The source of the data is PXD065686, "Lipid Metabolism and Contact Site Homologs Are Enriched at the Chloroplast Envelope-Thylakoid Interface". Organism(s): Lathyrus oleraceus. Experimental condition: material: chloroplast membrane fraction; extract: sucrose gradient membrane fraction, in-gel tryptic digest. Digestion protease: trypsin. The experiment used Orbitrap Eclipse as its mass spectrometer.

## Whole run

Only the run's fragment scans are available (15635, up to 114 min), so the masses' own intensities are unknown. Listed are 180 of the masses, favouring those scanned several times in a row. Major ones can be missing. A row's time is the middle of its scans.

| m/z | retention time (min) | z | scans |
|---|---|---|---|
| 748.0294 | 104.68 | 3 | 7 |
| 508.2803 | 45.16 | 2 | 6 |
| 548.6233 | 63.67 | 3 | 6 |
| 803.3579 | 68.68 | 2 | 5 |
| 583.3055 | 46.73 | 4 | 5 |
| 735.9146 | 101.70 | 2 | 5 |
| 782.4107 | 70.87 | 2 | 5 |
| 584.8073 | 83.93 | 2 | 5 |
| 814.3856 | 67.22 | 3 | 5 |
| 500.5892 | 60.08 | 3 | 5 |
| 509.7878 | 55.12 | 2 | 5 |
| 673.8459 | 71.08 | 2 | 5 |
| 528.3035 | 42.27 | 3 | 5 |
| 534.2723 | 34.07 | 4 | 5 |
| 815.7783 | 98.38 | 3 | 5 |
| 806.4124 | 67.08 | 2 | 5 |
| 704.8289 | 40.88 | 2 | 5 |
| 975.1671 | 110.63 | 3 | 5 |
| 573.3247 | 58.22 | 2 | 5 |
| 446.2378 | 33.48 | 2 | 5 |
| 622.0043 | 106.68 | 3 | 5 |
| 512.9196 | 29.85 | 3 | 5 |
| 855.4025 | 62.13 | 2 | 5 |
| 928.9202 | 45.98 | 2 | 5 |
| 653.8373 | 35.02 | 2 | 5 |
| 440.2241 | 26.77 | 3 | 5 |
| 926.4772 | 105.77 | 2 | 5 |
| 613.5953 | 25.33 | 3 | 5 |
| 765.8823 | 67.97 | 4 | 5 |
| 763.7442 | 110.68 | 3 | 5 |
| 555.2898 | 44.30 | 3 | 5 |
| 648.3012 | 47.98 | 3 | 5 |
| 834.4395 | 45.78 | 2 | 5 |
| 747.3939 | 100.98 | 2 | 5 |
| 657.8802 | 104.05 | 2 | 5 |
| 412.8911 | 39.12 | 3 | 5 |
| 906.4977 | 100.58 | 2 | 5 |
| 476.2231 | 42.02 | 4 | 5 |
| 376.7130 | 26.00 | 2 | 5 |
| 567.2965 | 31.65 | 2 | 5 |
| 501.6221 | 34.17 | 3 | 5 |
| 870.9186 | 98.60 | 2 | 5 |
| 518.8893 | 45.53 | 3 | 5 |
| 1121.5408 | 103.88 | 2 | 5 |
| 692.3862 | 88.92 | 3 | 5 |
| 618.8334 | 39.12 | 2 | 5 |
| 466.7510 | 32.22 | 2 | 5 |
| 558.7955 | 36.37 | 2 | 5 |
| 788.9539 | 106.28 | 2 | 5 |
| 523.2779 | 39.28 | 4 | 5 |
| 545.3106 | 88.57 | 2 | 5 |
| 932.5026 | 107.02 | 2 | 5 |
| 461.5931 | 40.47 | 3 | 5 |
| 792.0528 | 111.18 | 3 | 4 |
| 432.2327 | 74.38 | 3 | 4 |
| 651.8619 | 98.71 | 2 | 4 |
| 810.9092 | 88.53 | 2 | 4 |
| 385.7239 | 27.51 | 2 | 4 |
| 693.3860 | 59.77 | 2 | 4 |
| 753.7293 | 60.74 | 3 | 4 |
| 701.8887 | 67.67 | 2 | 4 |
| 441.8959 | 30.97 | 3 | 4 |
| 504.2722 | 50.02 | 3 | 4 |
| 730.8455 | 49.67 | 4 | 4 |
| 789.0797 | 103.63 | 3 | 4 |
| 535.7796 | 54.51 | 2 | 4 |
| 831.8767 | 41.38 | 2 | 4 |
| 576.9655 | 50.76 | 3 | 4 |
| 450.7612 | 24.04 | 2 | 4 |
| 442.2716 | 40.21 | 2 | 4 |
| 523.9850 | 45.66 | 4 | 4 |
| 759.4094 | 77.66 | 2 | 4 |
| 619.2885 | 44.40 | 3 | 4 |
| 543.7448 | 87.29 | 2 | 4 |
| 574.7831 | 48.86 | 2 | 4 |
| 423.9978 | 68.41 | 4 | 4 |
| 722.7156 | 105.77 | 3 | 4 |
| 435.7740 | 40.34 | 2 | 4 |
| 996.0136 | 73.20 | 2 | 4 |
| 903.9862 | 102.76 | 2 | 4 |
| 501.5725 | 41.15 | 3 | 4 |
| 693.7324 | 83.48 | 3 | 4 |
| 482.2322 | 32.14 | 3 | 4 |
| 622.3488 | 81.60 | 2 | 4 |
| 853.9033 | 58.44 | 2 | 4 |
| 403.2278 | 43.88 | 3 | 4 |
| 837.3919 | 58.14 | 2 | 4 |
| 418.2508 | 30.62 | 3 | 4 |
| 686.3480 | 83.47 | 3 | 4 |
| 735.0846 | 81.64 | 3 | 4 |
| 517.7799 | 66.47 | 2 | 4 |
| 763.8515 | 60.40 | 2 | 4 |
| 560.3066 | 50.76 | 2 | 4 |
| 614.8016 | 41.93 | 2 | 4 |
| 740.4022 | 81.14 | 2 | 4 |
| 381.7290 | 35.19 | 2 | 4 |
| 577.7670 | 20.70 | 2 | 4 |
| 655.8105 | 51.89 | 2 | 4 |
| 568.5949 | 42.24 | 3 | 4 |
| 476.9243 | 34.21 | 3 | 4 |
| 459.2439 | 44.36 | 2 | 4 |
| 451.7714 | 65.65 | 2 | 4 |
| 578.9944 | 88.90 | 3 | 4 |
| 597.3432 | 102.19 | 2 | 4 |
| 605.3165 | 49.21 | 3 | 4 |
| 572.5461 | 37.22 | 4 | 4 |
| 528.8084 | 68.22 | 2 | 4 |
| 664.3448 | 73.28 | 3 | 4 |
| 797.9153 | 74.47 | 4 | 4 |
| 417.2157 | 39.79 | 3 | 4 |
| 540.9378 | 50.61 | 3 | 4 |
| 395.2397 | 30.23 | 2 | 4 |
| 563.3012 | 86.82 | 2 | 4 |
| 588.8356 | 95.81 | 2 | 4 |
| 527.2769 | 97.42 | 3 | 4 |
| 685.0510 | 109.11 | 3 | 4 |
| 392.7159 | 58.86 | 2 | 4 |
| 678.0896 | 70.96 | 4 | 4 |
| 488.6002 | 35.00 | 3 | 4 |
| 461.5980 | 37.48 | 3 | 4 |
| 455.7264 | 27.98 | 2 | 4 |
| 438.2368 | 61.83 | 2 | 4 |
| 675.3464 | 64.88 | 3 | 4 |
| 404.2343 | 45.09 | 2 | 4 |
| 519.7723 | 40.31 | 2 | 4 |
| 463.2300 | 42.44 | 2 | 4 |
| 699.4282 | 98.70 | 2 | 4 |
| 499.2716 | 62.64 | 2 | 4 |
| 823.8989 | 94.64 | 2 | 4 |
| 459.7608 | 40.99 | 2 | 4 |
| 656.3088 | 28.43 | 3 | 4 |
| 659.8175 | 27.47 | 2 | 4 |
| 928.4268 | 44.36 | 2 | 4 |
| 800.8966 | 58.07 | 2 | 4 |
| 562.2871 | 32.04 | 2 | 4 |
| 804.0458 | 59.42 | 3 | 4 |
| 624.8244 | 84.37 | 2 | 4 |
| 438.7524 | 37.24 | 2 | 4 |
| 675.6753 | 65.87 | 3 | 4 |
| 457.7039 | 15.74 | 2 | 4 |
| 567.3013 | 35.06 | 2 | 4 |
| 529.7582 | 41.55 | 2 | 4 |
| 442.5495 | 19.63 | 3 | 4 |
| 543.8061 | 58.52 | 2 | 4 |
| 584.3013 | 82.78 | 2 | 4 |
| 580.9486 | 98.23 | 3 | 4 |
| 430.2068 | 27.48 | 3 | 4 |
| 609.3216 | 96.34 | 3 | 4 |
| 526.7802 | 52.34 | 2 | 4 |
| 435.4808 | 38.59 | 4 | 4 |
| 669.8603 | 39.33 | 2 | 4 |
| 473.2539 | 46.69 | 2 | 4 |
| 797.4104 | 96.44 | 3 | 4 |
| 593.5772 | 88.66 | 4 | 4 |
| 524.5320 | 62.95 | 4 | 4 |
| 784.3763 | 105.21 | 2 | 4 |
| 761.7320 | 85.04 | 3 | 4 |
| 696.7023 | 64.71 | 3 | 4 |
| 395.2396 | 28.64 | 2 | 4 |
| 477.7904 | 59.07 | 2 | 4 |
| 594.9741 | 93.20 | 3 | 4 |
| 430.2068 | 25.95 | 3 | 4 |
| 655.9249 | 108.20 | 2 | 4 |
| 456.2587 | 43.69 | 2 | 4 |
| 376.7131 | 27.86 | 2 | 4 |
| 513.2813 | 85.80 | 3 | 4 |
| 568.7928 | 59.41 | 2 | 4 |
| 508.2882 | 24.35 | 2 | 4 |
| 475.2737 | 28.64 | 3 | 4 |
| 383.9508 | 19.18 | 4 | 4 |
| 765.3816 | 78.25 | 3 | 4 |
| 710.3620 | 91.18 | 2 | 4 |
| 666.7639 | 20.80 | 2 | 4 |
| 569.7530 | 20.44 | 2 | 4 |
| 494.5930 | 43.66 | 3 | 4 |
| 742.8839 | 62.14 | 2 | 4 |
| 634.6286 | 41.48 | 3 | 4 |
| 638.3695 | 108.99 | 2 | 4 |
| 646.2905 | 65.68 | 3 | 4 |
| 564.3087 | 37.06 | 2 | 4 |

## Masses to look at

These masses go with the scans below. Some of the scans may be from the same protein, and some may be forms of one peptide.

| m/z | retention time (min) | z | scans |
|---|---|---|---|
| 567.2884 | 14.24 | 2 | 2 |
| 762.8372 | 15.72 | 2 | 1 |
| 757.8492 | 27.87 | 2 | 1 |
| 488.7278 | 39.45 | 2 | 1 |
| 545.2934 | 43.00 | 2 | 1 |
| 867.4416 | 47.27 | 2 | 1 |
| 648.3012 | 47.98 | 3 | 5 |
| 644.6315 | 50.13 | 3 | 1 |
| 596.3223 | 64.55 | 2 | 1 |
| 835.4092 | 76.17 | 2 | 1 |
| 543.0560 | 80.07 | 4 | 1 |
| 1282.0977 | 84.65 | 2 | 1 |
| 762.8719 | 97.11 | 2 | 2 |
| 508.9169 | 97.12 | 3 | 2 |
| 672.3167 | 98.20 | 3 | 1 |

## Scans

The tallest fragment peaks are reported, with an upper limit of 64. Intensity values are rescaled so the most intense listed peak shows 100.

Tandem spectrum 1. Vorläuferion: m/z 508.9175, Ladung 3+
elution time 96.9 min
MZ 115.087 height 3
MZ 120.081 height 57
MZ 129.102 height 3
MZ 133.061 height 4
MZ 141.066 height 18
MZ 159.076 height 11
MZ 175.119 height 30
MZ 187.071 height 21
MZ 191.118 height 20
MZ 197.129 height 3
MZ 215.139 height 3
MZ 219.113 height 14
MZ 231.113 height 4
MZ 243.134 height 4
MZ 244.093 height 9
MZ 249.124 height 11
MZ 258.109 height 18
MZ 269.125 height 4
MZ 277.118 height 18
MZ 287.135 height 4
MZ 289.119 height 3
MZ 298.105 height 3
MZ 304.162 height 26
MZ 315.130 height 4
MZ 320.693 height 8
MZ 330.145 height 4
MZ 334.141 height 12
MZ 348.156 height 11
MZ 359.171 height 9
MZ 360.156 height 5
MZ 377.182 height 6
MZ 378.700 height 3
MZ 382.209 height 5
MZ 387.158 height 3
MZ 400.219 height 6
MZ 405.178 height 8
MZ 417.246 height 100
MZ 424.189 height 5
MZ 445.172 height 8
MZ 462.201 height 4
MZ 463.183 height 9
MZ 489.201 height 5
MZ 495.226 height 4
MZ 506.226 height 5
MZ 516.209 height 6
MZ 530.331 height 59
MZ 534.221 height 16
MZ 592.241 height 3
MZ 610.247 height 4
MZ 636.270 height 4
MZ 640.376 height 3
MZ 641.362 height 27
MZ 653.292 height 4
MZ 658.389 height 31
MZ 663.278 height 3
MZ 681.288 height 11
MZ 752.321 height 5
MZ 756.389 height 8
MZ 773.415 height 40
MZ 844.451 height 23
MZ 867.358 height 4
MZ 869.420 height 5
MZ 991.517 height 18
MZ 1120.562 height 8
Candidates: {"ADAFEFADQILER": "confident"}
Peak identities: y1+ (175.119), y2+ (304.162), y3+ (417.246), y4+ (530.331), y5+ (658.389), y6+ (773.415), y7+ (844.451), y8+ (991.517), y9+ (1120.562), b2+ (187.071), b3+ (258.109), b4+ (405.178), b5+ (534.221), b6+ (681.288), b7+ (752.321), b8+ (867.358), y2-NH3+ (287.135), y3-NH3+ (400.219), y5-H2O+ (640.376), y5-NH3+ (641.362), y5-H2O++ (320.693), y6-NH3+ (756.389), y6-NH3++ (378.700), b5-H2O+ (516.209), b6-H2O+ (663.278), a2+ (159.076), a4+ (377.182), a5+ (506.226), a6+ (653.292), internal AF-CO (191.118), internal LE-CO (215.139), internal AF (219.113), internal LE (243.134), internal DQ (244.093), internal FE-CO (249.124), internal FE (277.118), internal ADQ (315.130), internal AFE-H2O (330.145), internal DAF (334.141), internal AFE (348.156), internal FEF (424.189), internal FADQ (462.201), internal DAFE (463.183), internal AFEF (495.226), immonium F (120.081)

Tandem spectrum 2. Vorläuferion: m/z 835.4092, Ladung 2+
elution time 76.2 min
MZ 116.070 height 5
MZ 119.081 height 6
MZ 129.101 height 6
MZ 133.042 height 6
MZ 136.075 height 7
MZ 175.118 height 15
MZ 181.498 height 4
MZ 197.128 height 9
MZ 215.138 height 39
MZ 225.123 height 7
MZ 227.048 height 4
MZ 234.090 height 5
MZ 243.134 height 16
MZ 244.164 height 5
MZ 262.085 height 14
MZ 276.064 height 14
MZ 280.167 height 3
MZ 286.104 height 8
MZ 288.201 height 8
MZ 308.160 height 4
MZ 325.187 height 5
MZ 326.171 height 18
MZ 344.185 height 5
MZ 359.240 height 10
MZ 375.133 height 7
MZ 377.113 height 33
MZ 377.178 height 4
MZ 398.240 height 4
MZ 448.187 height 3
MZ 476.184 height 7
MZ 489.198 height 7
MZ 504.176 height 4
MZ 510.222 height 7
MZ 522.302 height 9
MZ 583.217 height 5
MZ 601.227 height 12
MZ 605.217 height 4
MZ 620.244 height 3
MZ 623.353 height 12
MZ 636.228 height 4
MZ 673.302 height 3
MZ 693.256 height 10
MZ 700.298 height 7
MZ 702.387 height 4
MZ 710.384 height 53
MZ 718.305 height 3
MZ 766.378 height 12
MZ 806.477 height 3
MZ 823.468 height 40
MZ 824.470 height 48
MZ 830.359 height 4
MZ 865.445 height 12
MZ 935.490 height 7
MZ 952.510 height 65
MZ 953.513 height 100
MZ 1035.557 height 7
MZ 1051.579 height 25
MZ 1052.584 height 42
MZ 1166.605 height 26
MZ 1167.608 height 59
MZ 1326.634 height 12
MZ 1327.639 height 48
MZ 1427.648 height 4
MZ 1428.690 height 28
Candidates: {"ELTC[Carbamidomethyl]DVELSTYAIR": "confident"}
Peak identities: y1+ (175.118), y2+ (288.201), y3+ (359.240), y4+ (522.302), y5+ (623.353), y6+ (710.384), y7+ (823.468), y8+ (952.510), y9+ (1051.579), y10+ (1166.605), y11+ (1326.634), b2+ (243.134), b3+ (344.185), b6+ (718.305), y8-NH3+ (935.490), b2-H2O+ (225.123), b3-H2O+ (326.171), b5-H2O+ (601.227), b6-H2O+ (700.298), a2+ (215.138), internal TC[Carbamidomethyl]-CO (234.090), internal TC[Carbamidomethyl] (262.085), internal C[Carbamidomethyl]D (276.064), internal C[Carbamidomethyl]DV (375.133), internal TC[Carbamidomethyl]D (377.113), internal TC[Carbamidomethyl]DV (476.184), internal C[Carbamidomethyl]DVE (504.176), immonium C(cam) (133.042), immonium Y (136.075)

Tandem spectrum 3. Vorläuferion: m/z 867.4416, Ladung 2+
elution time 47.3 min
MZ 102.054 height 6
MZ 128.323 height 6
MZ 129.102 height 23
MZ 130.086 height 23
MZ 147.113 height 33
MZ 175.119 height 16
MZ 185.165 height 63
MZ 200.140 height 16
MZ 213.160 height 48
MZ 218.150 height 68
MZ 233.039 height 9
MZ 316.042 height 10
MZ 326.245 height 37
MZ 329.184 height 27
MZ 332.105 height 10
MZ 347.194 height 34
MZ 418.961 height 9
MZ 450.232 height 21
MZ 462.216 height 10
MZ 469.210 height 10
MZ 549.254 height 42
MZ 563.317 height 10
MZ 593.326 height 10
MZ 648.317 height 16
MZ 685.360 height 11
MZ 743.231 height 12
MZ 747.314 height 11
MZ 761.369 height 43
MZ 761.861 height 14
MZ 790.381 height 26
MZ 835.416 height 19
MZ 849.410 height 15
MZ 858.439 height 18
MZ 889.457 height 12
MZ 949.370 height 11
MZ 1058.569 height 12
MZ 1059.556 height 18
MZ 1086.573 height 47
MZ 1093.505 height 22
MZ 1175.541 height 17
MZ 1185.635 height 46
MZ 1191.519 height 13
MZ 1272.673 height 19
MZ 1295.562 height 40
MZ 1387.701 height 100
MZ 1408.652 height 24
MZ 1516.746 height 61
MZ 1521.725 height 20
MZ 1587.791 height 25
Candidates: {"VILLSDRC[Carbamidomethyl]EVSDEAK": "confident"}
Peak identities: y1+ (147.113), y2+ (218.150), y3+ (347.194), y4+ (462.216), y5+ (549.254), y6+ (648.317), y8++ (469.210), y9+ (1093.505), y11+ (1295.562), y12+ (1408.652), y13+ (1521.725), y13++ (761.369), b2+ (213.160), b3+ (326.245), b9+ (1086.573), b10+ (1185.635), b10++ (593.326), b11+ (1272.673), b12+ (1387.701), b13+ (1516.746), b14+ (1587.791), y1-H2O+ (129.102), y1-NH3+ (130.086), y2-H2O+ (200.140), y3-H2O+ (329.184), y10-NH3+ (1191.519), a2+ (185.165), a9+ (1058.569), p-H2O++ (858.439), immonium E (102.054)

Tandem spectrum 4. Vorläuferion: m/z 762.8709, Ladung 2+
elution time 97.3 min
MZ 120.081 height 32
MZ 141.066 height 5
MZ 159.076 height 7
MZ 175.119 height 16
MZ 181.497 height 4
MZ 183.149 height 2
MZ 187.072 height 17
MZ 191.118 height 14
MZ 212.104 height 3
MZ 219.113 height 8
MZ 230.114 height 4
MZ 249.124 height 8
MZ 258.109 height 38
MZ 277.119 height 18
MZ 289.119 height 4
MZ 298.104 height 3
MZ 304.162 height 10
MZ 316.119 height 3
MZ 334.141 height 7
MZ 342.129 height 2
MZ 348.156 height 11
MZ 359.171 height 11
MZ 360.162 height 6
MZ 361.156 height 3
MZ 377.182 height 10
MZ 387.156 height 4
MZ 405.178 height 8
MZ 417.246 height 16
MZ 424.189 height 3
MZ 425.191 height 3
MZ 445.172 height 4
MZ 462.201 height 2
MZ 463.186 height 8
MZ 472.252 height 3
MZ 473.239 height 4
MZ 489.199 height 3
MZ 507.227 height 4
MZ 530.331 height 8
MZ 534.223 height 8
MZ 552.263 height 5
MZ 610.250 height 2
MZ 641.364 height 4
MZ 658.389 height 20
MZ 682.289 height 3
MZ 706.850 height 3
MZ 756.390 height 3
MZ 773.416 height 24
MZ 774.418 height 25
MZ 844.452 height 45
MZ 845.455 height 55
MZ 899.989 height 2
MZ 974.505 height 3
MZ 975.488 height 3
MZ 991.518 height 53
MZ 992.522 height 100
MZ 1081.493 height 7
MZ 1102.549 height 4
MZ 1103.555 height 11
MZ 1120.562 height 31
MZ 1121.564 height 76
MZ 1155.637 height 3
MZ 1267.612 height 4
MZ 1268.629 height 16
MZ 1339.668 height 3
Same neutral mass as scan 1, at another charge and at about the same time. The peaks in common include that scan's y2+, y3+, y4+, y5+, y6+, y7+, y8+ and y9+.
Candidates: {"ADAFEFADQILER": "confident"}
Peak identities: y1+ (175.119), y2+ (304.162), y3+ (417.246), y4+ (530.331), y5+ (658.389), y6+ (773.416), y7+ (844.452), y8+ (991.518), y9+ (1120.562), b2+ (187.072), b3+ (258.109), b4+ (405.178), b5+ (534.223), y5-NH3+ (641.364), y6-NH3+ (756.390), y9-H2O+ (1102.549), a2+ (159.076), a3+ (230.114), a4+ (377.182), internal AF-CO (191.118), internal AF (219.113), internal FE-CO (249.124), internal FE (277.119), internal DAF (334.141), internal AFE (348.156), internal FEF (424.189), internal FADQ (462.201), internal DAFE (463.186), immonium F (120.081)

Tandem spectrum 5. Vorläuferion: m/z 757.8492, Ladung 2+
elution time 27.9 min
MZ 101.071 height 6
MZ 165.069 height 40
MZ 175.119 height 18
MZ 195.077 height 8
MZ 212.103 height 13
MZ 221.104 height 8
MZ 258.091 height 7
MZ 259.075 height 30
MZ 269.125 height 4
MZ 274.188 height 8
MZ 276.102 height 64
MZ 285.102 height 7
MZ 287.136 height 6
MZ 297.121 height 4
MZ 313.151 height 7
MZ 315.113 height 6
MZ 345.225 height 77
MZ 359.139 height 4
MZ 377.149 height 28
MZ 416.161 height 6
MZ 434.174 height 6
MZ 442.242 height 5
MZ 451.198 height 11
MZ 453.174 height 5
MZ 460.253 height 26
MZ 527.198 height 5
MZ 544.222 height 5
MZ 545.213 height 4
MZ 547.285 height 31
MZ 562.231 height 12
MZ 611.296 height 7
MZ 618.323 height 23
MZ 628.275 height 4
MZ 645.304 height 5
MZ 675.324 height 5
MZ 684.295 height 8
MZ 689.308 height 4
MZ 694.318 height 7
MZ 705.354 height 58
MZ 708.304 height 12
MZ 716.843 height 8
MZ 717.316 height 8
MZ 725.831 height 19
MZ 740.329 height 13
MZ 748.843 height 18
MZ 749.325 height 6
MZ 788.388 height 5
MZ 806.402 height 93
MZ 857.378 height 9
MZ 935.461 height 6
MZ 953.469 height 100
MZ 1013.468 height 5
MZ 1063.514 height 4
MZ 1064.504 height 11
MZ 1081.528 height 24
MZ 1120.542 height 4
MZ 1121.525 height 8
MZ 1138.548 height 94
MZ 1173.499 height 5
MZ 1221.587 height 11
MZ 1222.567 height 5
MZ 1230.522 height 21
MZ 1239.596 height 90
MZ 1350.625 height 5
Candidates: unknown

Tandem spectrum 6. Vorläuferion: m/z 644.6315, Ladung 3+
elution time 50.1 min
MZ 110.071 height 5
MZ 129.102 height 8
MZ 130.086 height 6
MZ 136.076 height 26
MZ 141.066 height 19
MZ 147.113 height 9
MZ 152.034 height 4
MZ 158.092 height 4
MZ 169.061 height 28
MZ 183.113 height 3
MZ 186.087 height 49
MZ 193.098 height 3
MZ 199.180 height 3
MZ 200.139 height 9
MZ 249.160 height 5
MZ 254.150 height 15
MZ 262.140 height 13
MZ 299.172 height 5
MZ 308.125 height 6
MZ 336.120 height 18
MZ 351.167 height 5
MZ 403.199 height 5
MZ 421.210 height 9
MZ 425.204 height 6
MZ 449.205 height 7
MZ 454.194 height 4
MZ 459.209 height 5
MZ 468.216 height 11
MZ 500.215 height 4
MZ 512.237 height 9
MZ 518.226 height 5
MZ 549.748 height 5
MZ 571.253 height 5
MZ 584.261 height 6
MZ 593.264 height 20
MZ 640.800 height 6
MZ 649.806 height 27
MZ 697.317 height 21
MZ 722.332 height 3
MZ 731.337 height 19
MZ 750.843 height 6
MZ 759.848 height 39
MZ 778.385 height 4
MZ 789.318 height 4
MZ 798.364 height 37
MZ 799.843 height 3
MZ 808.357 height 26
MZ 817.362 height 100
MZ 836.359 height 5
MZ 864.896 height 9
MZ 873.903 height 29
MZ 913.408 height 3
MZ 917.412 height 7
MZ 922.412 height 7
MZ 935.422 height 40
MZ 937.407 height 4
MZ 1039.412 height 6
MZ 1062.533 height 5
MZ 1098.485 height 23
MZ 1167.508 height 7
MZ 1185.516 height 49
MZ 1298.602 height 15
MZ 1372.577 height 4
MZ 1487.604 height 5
Candidates: {"ANLN[Deamidated]GYLSYHTGQSYDK": "confident"}
Peak identities: y1+ (147.113), y2+ (262.140), y3+ (425.204), y4+ (512.237), y6+ (697.317), y7+ (798.364), y8+ (935.422), y8++ (468.216), y9+ (1098.485), y9++ (549.748), y10+ (1185.516), y10++ (593.264), y11+ (1298.602), y11++ (649.806), y12++ (731.337), y13++ (759.848), y14++ (817.362), y15++ (873.903), b2+ (186.087), b3+ (299.172), y1-H2O+ (129.102), y1-NH3+ (130.086), y8-H2O+ (917.412), y8-H2O++ (459.209), y10-H2O+ (1167.508), y10-H2O++ (584.261), y11-H2O++ (640.800), y12-H2O++ (722.332), y13-H2O++ (750.843), y14-H2O++ (808.357), y15-H2O++ (864.896), y16-NH3++ (922.412), b2-NH3+ (169.061), b5-NH3+ (454.194), a2+ (158.092), internal N[Deamidated]GY (336.120), internal GYLS (421.210), internal LN[Deamidated]GY (449.205), immonium H (110.071), immonium Y (136.076)

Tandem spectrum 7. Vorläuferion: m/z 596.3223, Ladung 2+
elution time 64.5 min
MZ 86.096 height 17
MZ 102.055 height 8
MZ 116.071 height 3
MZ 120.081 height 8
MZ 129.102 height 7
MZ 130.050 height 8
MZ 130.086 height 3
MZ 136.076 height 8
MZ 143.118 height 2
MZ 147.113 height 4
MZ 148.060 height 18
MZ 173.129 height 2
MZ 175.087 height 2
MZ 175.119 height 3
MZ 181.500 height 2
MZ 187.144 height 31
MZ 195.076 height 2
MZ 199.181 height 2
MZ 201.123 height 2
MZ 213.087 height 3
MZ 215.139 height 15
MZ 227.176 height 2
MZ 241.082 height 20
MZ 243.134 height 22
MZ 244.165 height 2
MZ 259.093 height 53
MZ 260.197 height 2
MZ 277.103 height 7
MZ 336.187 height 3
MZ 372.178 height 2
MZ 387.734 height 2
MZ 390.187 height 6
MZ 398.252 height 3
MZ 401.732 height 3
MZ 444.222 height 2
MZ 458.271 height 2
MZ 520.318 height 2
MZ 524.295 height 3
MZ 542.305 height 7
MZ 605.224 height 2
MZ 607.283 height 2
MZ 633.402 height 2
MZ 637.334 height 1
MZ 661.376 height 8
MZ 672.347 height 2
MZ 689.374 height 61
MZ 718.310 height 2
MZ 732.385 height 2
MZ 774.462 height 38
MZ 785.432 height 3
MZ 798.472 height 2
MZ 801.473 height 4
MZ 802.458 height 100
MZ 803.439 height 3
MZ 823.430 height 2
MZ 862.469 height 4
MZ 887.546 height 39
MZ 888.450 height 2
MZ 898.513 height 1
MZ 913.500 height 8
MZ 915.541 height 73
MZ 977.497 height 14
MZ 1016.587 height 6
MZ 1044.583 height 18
Candidates: {"RIQGSFILEE": "confident"}
Peak identities: y1+ (148.060), y2+ (277.103), y3+ (390.187), b3+ (398.252), b5+ (542.305), b6+ (689.374), b7+ (802.458), b7++ (401.732), b8+ (915.541), b8++ (458.271), b9+ (1044.583), y1-H2O+ (130.050), y2-H2O+ (259.093), y3-H2O+ (372.178), b5-H2O+ (524.295), b6-NH3+ (672.347), b6-H2O++ (336.187), b7-NH3+ (785.432), b8-NH3+ (898.513), a6+ (661.376), a7+ (774.462), a8+ (887.546), a9+ (1016.587), internal IL-CO (199.181), internal LE-CO (215.139), internal IL (227.176), internal LE (243.134), immonium L/I (86.096), immonium E (102.055), immonium F (120.081)

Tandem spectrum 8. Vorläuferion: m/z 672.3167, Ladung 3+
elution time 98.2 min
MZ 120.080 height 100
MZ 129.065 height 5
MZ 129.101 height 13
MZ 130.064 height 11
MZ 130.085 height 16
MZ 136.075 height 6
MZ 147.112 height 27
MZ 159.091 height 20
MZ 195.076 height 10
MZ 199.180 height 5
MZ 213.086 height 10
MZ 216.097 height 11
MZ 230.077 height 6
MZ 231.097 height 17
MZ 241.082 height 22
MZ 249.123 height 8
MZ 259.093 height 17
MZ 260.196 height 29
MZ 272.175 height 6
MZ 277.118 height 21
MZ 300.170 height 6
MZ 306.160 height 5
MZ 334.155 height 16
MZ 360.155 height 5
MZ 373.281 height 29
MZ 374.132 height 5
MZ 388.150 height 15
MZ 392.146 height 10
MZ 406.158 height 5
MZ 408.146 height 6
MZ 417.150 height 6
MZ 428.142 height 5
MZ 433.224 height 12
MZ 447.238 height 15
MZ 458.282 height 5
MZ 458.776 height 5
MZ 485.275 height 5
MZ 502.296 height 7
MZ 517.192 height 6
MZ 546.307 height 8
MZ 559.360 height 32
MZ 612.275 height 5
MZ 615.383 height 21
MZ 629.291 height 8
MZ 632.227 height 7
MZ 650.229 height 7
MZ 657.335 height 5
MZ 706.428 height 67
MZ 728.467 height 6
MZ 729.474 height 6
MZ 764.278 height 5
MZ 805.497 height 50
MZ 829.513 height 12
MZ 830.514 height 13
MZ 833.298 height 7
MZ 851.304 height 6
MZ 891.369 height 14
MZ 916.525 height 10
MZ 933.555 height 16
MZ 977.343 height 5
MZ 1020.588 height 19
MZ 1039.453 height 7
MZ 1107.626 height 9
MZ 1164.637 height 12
Candidates: {"EEFEDNSGSSQVFWLLK": "confident"}
Peak identities: y1+ (147.112), y2+ (260.196), y3+ (373.281), y4+ (559.360), y5+ (706.428), y6+ (805.497), y7+ (933.555), y8+ (1020.588), y9+ (1107.626), y10+ (1164.637), b2+ (259.093), b3+ (406.158), b5+ (650.229), b6+ (764.278), b7+ (851.304), y1-H2O+ (129.101), y1-NH3+ (130.085), y7-NH3+ (916.525), b2-H2O+ (241.082), b3-H2O+ (388.150), b4-H2O+ (517.192), b7-H2O+ (833.298), b9-H2O+ (977.343), a2+ (231.097), internal SQ (216.097), internal DN (230.077), internal EF-CO (249.123), internal WL-CO (272.175), internal EF (277.118), internal WL (300.170), internal FW-CO (306.160), internal FW (334.155), internal DNSG (374.132), internal FED (392.146), internal VFW (433.224), internal FWL (447.238), internal VFWL (546.307), immonium F (120.080), immonium W (159.091)
Probable second peptide in the scan: KEEGNAFDFM[Oxidation]TILQNLK, 3+, precursor 672.00. Ions: y4+ (502.296), y5+ (615.383), b6+ (629.291), y6+ (728.467), y7+ (829.513)

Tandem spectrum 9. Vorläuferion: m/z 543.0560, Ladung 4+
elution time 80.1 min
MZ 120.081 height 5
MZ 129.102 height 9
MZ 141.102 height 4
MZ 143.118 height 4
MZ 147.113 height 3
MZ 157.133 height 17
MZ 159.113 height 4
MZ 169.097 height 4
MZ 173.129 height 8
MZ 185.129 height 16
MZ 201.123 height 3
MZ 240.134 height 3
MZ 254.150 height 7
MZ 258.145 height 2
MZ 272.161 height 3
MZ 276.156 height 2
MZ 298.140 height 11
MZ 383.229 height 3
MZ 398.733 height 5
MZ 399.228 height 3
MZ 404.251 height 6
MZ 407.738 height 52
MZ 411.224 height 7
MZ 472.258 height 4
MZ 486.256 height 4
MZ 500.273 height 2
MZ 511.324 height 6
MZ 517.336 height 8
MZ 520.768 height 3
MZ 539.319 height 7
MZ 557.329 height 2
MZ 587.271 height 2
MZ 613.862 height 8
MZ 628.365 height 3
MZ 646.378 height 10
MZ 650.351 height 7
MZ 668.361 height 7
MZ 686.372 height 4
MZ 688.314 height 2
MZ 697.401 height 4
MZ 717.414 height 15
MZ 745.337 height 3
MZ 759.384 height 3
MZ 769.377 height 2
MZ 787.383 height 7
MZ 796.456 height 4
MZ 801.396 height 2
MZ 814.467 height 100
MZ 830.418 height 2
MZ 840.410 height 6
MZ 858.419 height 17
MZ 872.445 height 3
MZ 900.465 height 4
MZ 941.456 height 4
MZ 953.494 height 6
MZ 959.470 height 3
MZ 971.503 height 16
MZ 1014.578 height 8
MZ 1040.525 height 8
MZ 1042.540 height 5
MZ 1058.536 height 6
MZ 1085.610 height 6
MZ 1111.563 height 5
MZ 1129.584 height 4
Candidates: {"IAVDEKDSILASIPAELKEK": "confident"}
Peak identities: y1+ (147.113), y2+ (276.156), y3+ (404.251), y4+ (517.336), y5+ (646.378), y6+ (717.414), y7+ (814.467), y7++ (407.738), y7+++ (272.161), y9+ (1014.578), y17++++ (472.258), b2+ (185.129), b4+ (399.228), b8+ (858.419), b9+ (971.503), b9++ (486.256), y1-H2O+ (129.102), y2-H2O+ (258.145), y5-H2O+ (628.365), y7-H2O+ (796.456), y7-H2O++ (398.733), b8-H2O+ (840.410), b9-H2O+ (953.494), a2+ (157.133), internal PA-CO (141.102), internal PA (169.097), internal SI-CO (173.129), internal SI (201.123), internal PAE (298.140), internal IPAE (411.224), internal ELKE (500.273), internal PAELK (539.319), internal PAELKE (668.361)

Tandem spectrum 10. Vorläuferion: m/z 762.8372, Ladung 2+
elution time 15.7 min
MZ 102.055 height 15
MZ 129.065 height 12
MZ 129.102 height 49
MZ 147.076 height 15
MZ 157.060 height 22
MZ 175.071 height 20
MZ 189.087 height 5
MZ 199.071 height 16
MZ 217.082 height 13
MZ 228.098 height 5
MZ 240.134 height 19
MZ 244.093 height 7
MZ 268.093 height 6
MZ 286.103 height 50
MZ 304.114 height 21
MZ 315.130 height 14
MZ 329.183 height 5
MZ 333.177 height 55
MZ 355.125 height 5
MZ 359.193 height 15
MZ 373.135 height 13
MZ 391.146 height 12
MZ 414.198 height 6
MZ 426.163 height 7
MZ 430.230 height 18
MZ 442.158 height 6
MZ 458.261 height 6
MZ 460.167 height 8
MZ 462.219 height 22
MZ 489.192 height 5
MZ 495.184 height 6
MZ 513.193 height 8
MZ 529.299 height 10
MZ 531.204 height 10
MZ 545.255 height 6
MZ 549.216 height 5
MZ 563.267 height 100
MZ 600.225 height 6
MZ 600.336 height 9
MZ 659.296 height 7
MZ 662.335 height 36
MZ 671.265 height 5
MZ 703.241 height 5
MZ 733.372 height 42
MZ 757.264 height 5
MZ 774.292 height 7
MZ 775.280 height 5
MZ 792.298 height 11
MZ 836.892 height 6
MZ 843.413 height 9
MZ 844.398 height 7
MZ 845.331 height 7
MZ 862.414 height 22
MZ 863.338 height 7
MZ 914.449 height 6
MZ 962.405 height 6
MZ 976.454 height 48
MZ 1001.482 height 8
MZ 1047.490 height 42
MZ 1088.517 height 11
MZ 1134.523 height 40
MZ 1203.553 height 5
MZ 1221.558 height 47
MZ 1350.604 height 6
Candidates: {"SSESSANEAVTEKAD": "confident"}
Peak identities: y3+ (333.177), y4+ (462.219), y5+ (563.267), y6+ (662.335), y7+ (733.372), y8+ (862.414), y9+ (976.454), y10+ (1047.490), y11+ (1134.523), y12+ (1221.558), y13+ (1350.604), b2+ (175.071), b3+ (304.114), b4+ (391.146), b6+ (549.216), b8+ (792.298), b9+ (863.338), b10+ (962.405), y5-H2O+ (545.255), y8-H2O+ (844.398), y12-H2O+ (1203.553), b2-H2O+ (157.060), b3-H2O+ (286.103), b4-H2O+ (373.135), b5-H2O+ (460.167), b6-H2O+ (531.204), b8-H2O+ (774.292), b8-NH3+ (775.280), b9-H2O+ (845.331), a2+ (147.076), internal SE-CO (189.087), internal SE-H2O (199.071), internal SE (217.082), internal NE (244.093), internal ANE (315.130), internal EKA (329.183), internal TEK (359.193), internal NEAV (414.198), internal TEKA (430.230), internal VTEK (458.261), immonium E (102.055)

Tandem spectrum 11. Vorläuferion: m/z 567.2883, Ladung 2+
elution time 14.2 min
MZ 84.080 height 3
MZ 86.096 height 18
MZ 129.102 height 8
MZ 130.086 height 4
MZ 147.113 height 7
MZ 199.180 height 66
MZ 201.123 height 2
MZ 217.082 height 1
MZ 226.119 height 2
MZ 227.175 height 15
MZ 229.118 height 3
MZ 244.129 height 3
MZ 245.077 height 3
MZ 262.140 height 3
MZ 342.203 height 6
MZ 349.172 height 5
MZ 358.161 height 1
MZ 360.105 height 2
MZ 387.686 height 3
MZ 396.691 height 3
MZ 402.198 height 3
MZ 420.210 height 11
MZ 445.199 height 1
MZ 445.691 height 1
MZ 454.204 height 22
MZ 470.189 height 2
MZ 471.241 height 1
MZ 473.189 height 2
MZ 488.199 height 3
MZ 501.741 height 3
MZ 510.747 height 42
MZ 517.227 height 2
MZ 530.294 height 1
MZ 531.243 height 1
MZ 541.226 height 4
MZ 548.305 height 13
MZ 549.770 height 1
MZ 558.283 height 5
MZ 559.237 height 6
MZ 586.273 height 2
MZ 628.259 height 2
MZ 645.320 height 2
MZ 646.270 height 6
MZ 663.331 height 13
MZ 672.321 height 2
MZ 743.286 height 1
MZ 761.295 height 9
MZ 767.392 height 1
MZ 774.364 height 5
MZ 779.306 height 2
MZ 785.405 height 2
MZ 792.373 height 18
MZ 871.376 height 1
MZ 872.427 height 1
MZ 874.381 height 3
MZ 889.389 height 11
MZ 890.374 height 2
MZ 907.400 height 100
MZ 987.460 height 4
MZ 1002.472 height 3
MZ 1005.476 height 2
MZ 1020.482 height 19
Candidates: {"LLDEDKASDK": "confident"}
Peak identities: y1+ (147.113), y2+ (262.140), y3+ (349.172), y4+ (420.210), y5+ (548.305), y6+ (663.331), y7+ (792.373), y7++ (396.691), y8+ (907.400), y8++ (454.204), y9+ (1020.482), y9++ (510.747), b2+ (227.175), b3+ (342.203), b4+ (471.241), b5+ (586.273), b7+ (785.405), b9+ (987.460), y1-H2O+ (129.102), y1-NH3+ (130.086), y2-H2O+ (244.129), y4-H2O+ (402.198), y5-H2O+ (530.294), y6-H2O+ (645.320), y7-H2O+ (774.364), y7-H2O++ (387.686), y8-H2O+ (889.389), y8-NH3+ (890.374), y8-H2O++ (445.199), y8-NH3++ (445.691), y9-H2O+ (1002.472), y9-H2O++ (501.741), b7-H2O+ (767.392), a2+ (199.180), p-H2O++ (558.283), internal LD-CO (201.123), internal DE-CO (217.082), internal LD (229.118), internal DE (245.077), internal LDE (358.161), internal DED (360.105), internal LDED (473.189), internal DEDK (488.199), immonium K-NH3 (84.080), immonium L/I (86.096)

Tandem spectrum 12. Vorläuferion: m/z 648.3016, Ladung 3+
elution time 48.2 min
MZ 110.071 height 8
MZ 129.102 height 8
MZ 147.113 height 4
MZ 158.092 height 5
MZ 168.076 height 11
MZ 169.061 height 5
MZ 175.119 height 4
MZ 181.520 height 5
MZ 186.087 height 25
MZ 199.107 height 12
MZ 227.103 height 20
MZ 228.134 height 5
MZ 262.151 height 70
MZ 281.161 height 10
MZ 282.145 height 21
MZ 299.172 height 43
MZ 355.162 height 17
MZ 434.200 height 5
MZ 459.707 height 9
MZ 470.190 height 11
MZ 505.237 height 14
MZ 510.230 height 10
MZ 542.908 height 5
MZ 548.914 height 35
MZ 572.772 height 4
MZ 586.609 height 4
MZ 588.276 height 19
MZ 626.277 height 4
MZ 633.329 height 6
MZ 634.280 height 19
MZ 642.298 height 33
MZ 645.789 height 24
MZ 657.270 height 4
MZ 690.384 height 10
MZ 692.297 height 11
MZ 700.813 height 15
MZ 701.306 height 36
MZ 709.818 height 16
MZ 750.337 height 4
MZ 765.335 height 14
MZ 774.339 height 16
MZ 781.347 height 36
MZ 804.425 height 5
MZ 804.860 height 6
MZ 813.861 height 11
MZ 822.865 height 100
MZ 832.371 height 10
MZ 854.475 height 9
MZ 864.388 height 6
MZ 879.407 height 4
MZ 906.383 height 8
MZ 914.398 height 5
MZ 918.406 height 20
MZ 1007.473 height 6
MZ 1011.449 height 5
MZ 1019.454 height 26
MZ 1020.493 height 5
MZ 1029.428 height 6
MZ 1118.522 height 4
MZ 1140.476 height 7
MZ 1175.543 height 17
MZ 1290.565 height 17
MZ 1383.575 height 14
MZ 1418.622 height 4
Candidates: unassigned

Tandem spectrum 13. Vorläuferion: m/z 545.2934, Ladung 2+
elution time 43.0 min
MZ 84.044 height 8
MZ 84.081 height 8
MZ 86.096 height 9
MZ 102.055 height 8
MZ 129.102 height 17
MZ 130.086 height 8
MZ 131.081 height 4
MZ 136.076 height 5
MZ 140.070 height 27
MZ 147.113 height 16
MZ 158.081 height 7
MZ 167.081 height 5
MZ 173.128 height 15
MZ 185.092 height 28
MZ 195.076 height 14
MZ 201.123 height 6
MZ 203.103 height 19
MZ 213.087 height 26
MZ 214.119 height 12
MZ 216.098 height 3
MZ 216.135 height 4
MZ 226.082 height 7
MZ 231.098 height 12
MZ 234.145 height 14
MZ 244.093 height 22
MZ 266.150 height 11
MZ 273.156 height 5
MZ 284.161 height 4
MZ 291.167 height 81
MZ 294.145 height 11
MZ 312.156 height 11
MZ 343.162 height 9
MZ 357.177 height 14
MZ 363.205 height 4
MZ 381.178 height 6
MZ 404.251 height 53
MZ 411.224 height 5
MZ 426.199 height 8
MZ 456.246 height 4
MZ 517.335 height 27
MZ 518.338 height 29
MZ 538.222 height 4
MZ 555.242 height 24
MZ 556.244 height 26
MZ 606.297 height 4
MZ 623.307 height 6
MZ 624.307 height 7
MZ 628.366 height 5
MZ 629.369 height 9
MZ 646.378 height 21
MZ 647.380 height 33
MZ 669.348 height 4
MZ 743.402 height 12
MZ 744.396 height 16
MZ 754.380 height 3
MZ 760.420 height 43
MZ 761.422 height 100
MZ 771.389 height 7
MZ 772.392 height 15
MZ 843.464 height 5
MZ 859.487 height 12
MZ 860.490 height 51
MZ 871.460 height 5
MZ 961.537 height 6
Candidates: {"ETVNEIIGSK": "confident"}
Peak identities: y1+ (147.113), y2+ (234.145), y3+ (291.167), y4+ (404.251), y5+ (517.335), y6+ (646.378), y7+ (760.420), y8+ (859.487), b2+ (231.098), y1-H2O+ (129.102), y1-NH3+ (130.086), y2-H2O+ (216.135), y3-H2O+ (273.156), y6-H2O+ (628.366), b2-H2O+ (213.087), b3-H2O+ (312.156), b4-H2O+ (426.199), b5-H2O+ (555.242), a1+ (102.055), a2+ (203.103), internal TV-CO (173.128), internal TV (201.123), internal VN (214.119), internal NE-CO (216.098), internal NE-H2O (226.082), internal NE (244.093), internal VNE (343.162), internal NEI (357.177), internal VNEI (456.246), immonium E-H2O (84.044), immonium K-NH3 (84.081), immonium L/I (86.096)

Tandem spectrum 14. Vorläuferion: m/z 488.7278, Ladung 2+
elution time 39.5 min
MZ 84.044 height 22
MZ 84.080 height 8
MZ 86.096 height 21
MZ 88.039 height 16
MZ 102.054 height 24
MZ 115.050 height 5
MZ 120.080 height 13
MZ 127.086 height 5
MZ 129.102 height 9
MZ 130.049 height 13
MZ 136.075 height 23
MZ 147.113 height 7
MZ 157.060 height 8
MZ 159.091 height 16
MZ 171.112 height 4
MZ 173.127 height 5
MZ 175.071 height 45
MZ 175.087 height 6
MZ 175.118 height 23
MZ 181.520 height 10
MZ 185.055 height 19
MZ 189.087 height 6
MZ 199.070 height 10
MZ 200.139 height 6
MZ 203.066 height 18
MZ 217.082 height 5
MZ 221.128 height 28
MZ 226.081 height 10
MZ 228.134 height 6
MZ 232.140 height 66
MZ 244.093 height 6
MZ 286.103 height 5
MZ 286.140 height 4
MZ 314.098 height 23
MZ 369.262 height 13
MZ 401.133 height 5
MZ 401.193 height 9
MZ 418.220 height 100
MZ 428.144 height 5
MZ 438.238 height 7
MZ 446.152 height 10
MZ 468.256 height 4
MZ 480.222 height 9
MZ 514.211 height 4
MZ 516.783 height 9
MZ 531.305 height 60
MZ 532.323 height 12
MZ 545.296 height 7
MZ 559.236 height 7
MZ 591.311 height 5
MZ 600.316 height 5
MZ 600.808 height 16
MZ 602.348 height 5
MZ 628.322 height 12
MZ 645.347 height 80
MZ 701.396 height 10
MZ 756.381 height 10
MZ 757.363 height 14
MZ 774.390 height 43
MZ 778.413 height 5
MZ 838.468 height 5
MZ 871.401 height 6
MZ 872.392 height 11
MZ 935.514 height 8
Candidates: {"DSENLWGR": "confident"}
Peak identities: y1+ (175.118), y2+ (232.140), y3+ (418.220), y4+ (531.305), y5+ (645.347), y6+ (774.390), b2+ (203.066), b4+ (446.152), b5+ (559.236), y3-NH3+ (401.193), y5-NH3+ (628.322), y6-H2O+ (756.381), y6-NH3+ (757.363), b2-H2O+ (185.055), b3-H2O+ (314.098), b4-H2O+ (428.144), a1+ (88.039), a2+ (175.071), internal SE-CO (189.087), internal SE-H2O (199.070), internal NL-CO (200.139), internal SE (217.082), internal EN-H2O (226.081), internal NL (228.134), internal EN (244.093), immonium E-H2O (84.044), immonium L/I (86.096), immonium E (102.054), immonium W (159.091)

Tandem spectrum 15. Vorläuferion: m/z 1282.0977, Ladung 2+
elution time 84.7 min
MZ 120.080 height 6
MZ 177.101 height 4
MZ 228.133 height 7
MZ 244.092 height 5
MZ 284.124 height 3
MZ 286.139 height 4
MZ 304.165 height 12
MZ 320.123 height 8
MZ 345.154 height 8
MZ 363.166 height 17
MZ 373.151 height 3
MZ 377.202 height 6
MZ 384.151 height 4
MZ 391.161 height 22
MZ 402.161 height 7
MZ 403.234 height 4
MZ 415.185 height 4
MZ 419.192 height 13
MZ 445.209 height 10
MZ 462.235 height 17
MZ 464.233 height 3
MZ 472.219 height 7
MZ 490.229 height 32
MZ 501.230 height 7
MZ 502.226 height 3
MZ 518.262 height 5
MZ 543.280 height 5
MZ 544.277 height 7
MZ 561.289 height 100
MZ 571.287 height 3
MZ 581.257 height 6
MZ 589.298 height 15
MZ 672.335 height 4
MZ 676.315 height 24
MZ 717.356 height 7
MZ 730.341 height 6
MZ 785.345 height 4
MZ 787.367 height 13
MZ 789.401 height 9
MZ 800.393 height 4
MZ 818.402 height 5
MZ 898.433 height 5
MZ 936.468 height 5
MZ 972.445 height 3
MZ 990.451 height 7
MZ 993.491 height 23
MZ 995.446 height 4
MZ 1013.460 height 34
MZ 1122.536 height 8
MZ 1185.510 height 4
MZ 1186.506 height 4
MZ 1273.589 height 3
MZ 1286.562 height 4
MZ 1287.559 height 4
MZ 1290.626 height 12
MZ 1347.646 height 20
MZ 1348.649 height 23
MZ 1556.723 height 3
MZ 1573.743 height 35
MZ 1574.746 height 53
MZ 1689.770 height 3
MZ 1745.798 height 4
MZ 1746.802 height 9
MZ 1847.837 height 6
Candidates: {"ADGFVVQTGDPEGPAEGFIDPSTEK": "confident"}
Peak identities: y3+ (377.202), y4+ (464.233), y5+ (561.289), y6+ (676.315), y7+ (789.401), y8+ (936.468), y9+ (993.491), y10+ (1122.536), y12+ (1290.626), y13+ (1347.646), y15+ (1573.743), y15++ (787.367), y17+ (1745.798), b3+ (244.092), b4+ (391.161), b5+ (490.229), b6+ (589.298), b7+ (717.356), b8+ (818.402), b10+ (990.451), b13+ (1273.589), y5-H2O+ (543.280), y14-NH3++ (730.341), y15-NH3+ (1556.723), b4-H2O+ (373.151), b5-H2O+ (472.219), b6-H2O+ (571.287), b8-H2O+ (800.393), b10-H2O+ (972.445), a4+ (363.166), a5+ (462.235), internal VQ (228.133), internal PEG (284.124), internal PST (286.139), internal GFV (304.165), internal DGF (320.123), internal QTGD (402.161), internal GFVV (403.234), internal PSTE (415.185), internal DGFV (419.192), internal PEGPAE (581.257), immonium F (120.080), y13+ M+1 (1348.649), y15+ M+1 (1574.746)

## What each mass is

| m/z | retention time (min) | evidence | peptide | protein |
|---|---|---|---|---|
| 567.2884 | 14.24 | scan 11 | LLDEDKASDK | Aldehyde dehydrogenase (A0A9D4ZSW1) |
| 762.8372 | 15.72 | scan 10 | SSESSANEAVTEKAD | RRM domain-containing protein (A0A9D4WMP7) |
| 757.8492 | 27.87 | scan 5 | not assigned | - |
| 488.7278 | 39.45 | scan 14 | DSENLWGR | psbA |
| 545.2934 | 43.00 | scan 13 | ETVNEIIGSK | Cyanobacterial aminoacyl-tRNA synthetase CAAD domain-containing protein (A0A9D4XJG1) |
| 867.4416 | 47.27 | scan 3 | VILLSDRC[Carbamidomethyl]EVSDEAK | Plastid division regulator MinE (A0A9D5BC48) |
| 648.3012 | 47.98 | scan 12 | not assigned | - |
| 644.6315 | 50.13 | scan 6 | ANLN[Deamidated]GYLSYHTGQSYDK | ATP-dependent Clp protease proteolytic subunit (A0A9D5AB12) |
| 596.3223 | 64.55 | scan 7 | RIQGSFILEE | Chromophore lyase CRL, chloroplastic (A0A9D4WL17) |
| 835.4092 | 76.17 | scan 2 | ELTC[Carbamidomethyl]DVELSTYAIR | Chromophore lyase CRL, chloroplastic (A0A9D4WL17) |
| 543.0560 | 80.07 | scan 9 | IAVDEKDSILASIPAELKEK | Cytochrome P450 monooxygenase 37 (A0A9D5AVA3) |
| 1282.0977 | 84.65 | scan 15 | ADGFVVQTGDPEGPAEGFIDPSTEK | peptidylprolyl isomerase (A0A9D5BF26) |
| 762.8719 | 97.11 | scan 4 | ADAFEFADQILER | TPM domain-containing protein (A0A9D4WBK9) |
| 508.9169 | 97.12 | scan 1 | ADAFEFADQILER | TPM domain-containing protein (A0A9D4WBK9) |
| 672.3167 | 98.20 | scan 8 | EEFEDNSGSSQVFWLLK | peptidylprolyl isomerase (A0A9D5BF26) |

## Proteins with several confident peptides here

- Scans 2 and 7: 2 peptides of Chromophore lyase CRL, chloroplastic (KIW84_051812, A0A9D4WL17). These scans cover residues 112-125 and 252-261 of its 261 residues.
- Scans 8 and 15: 2 peptides of peptidylprolyl isomerase (KIW84_011487, A0A9D5BF26). These scans cover residues 307-331 and 378-394 of its 453 residues.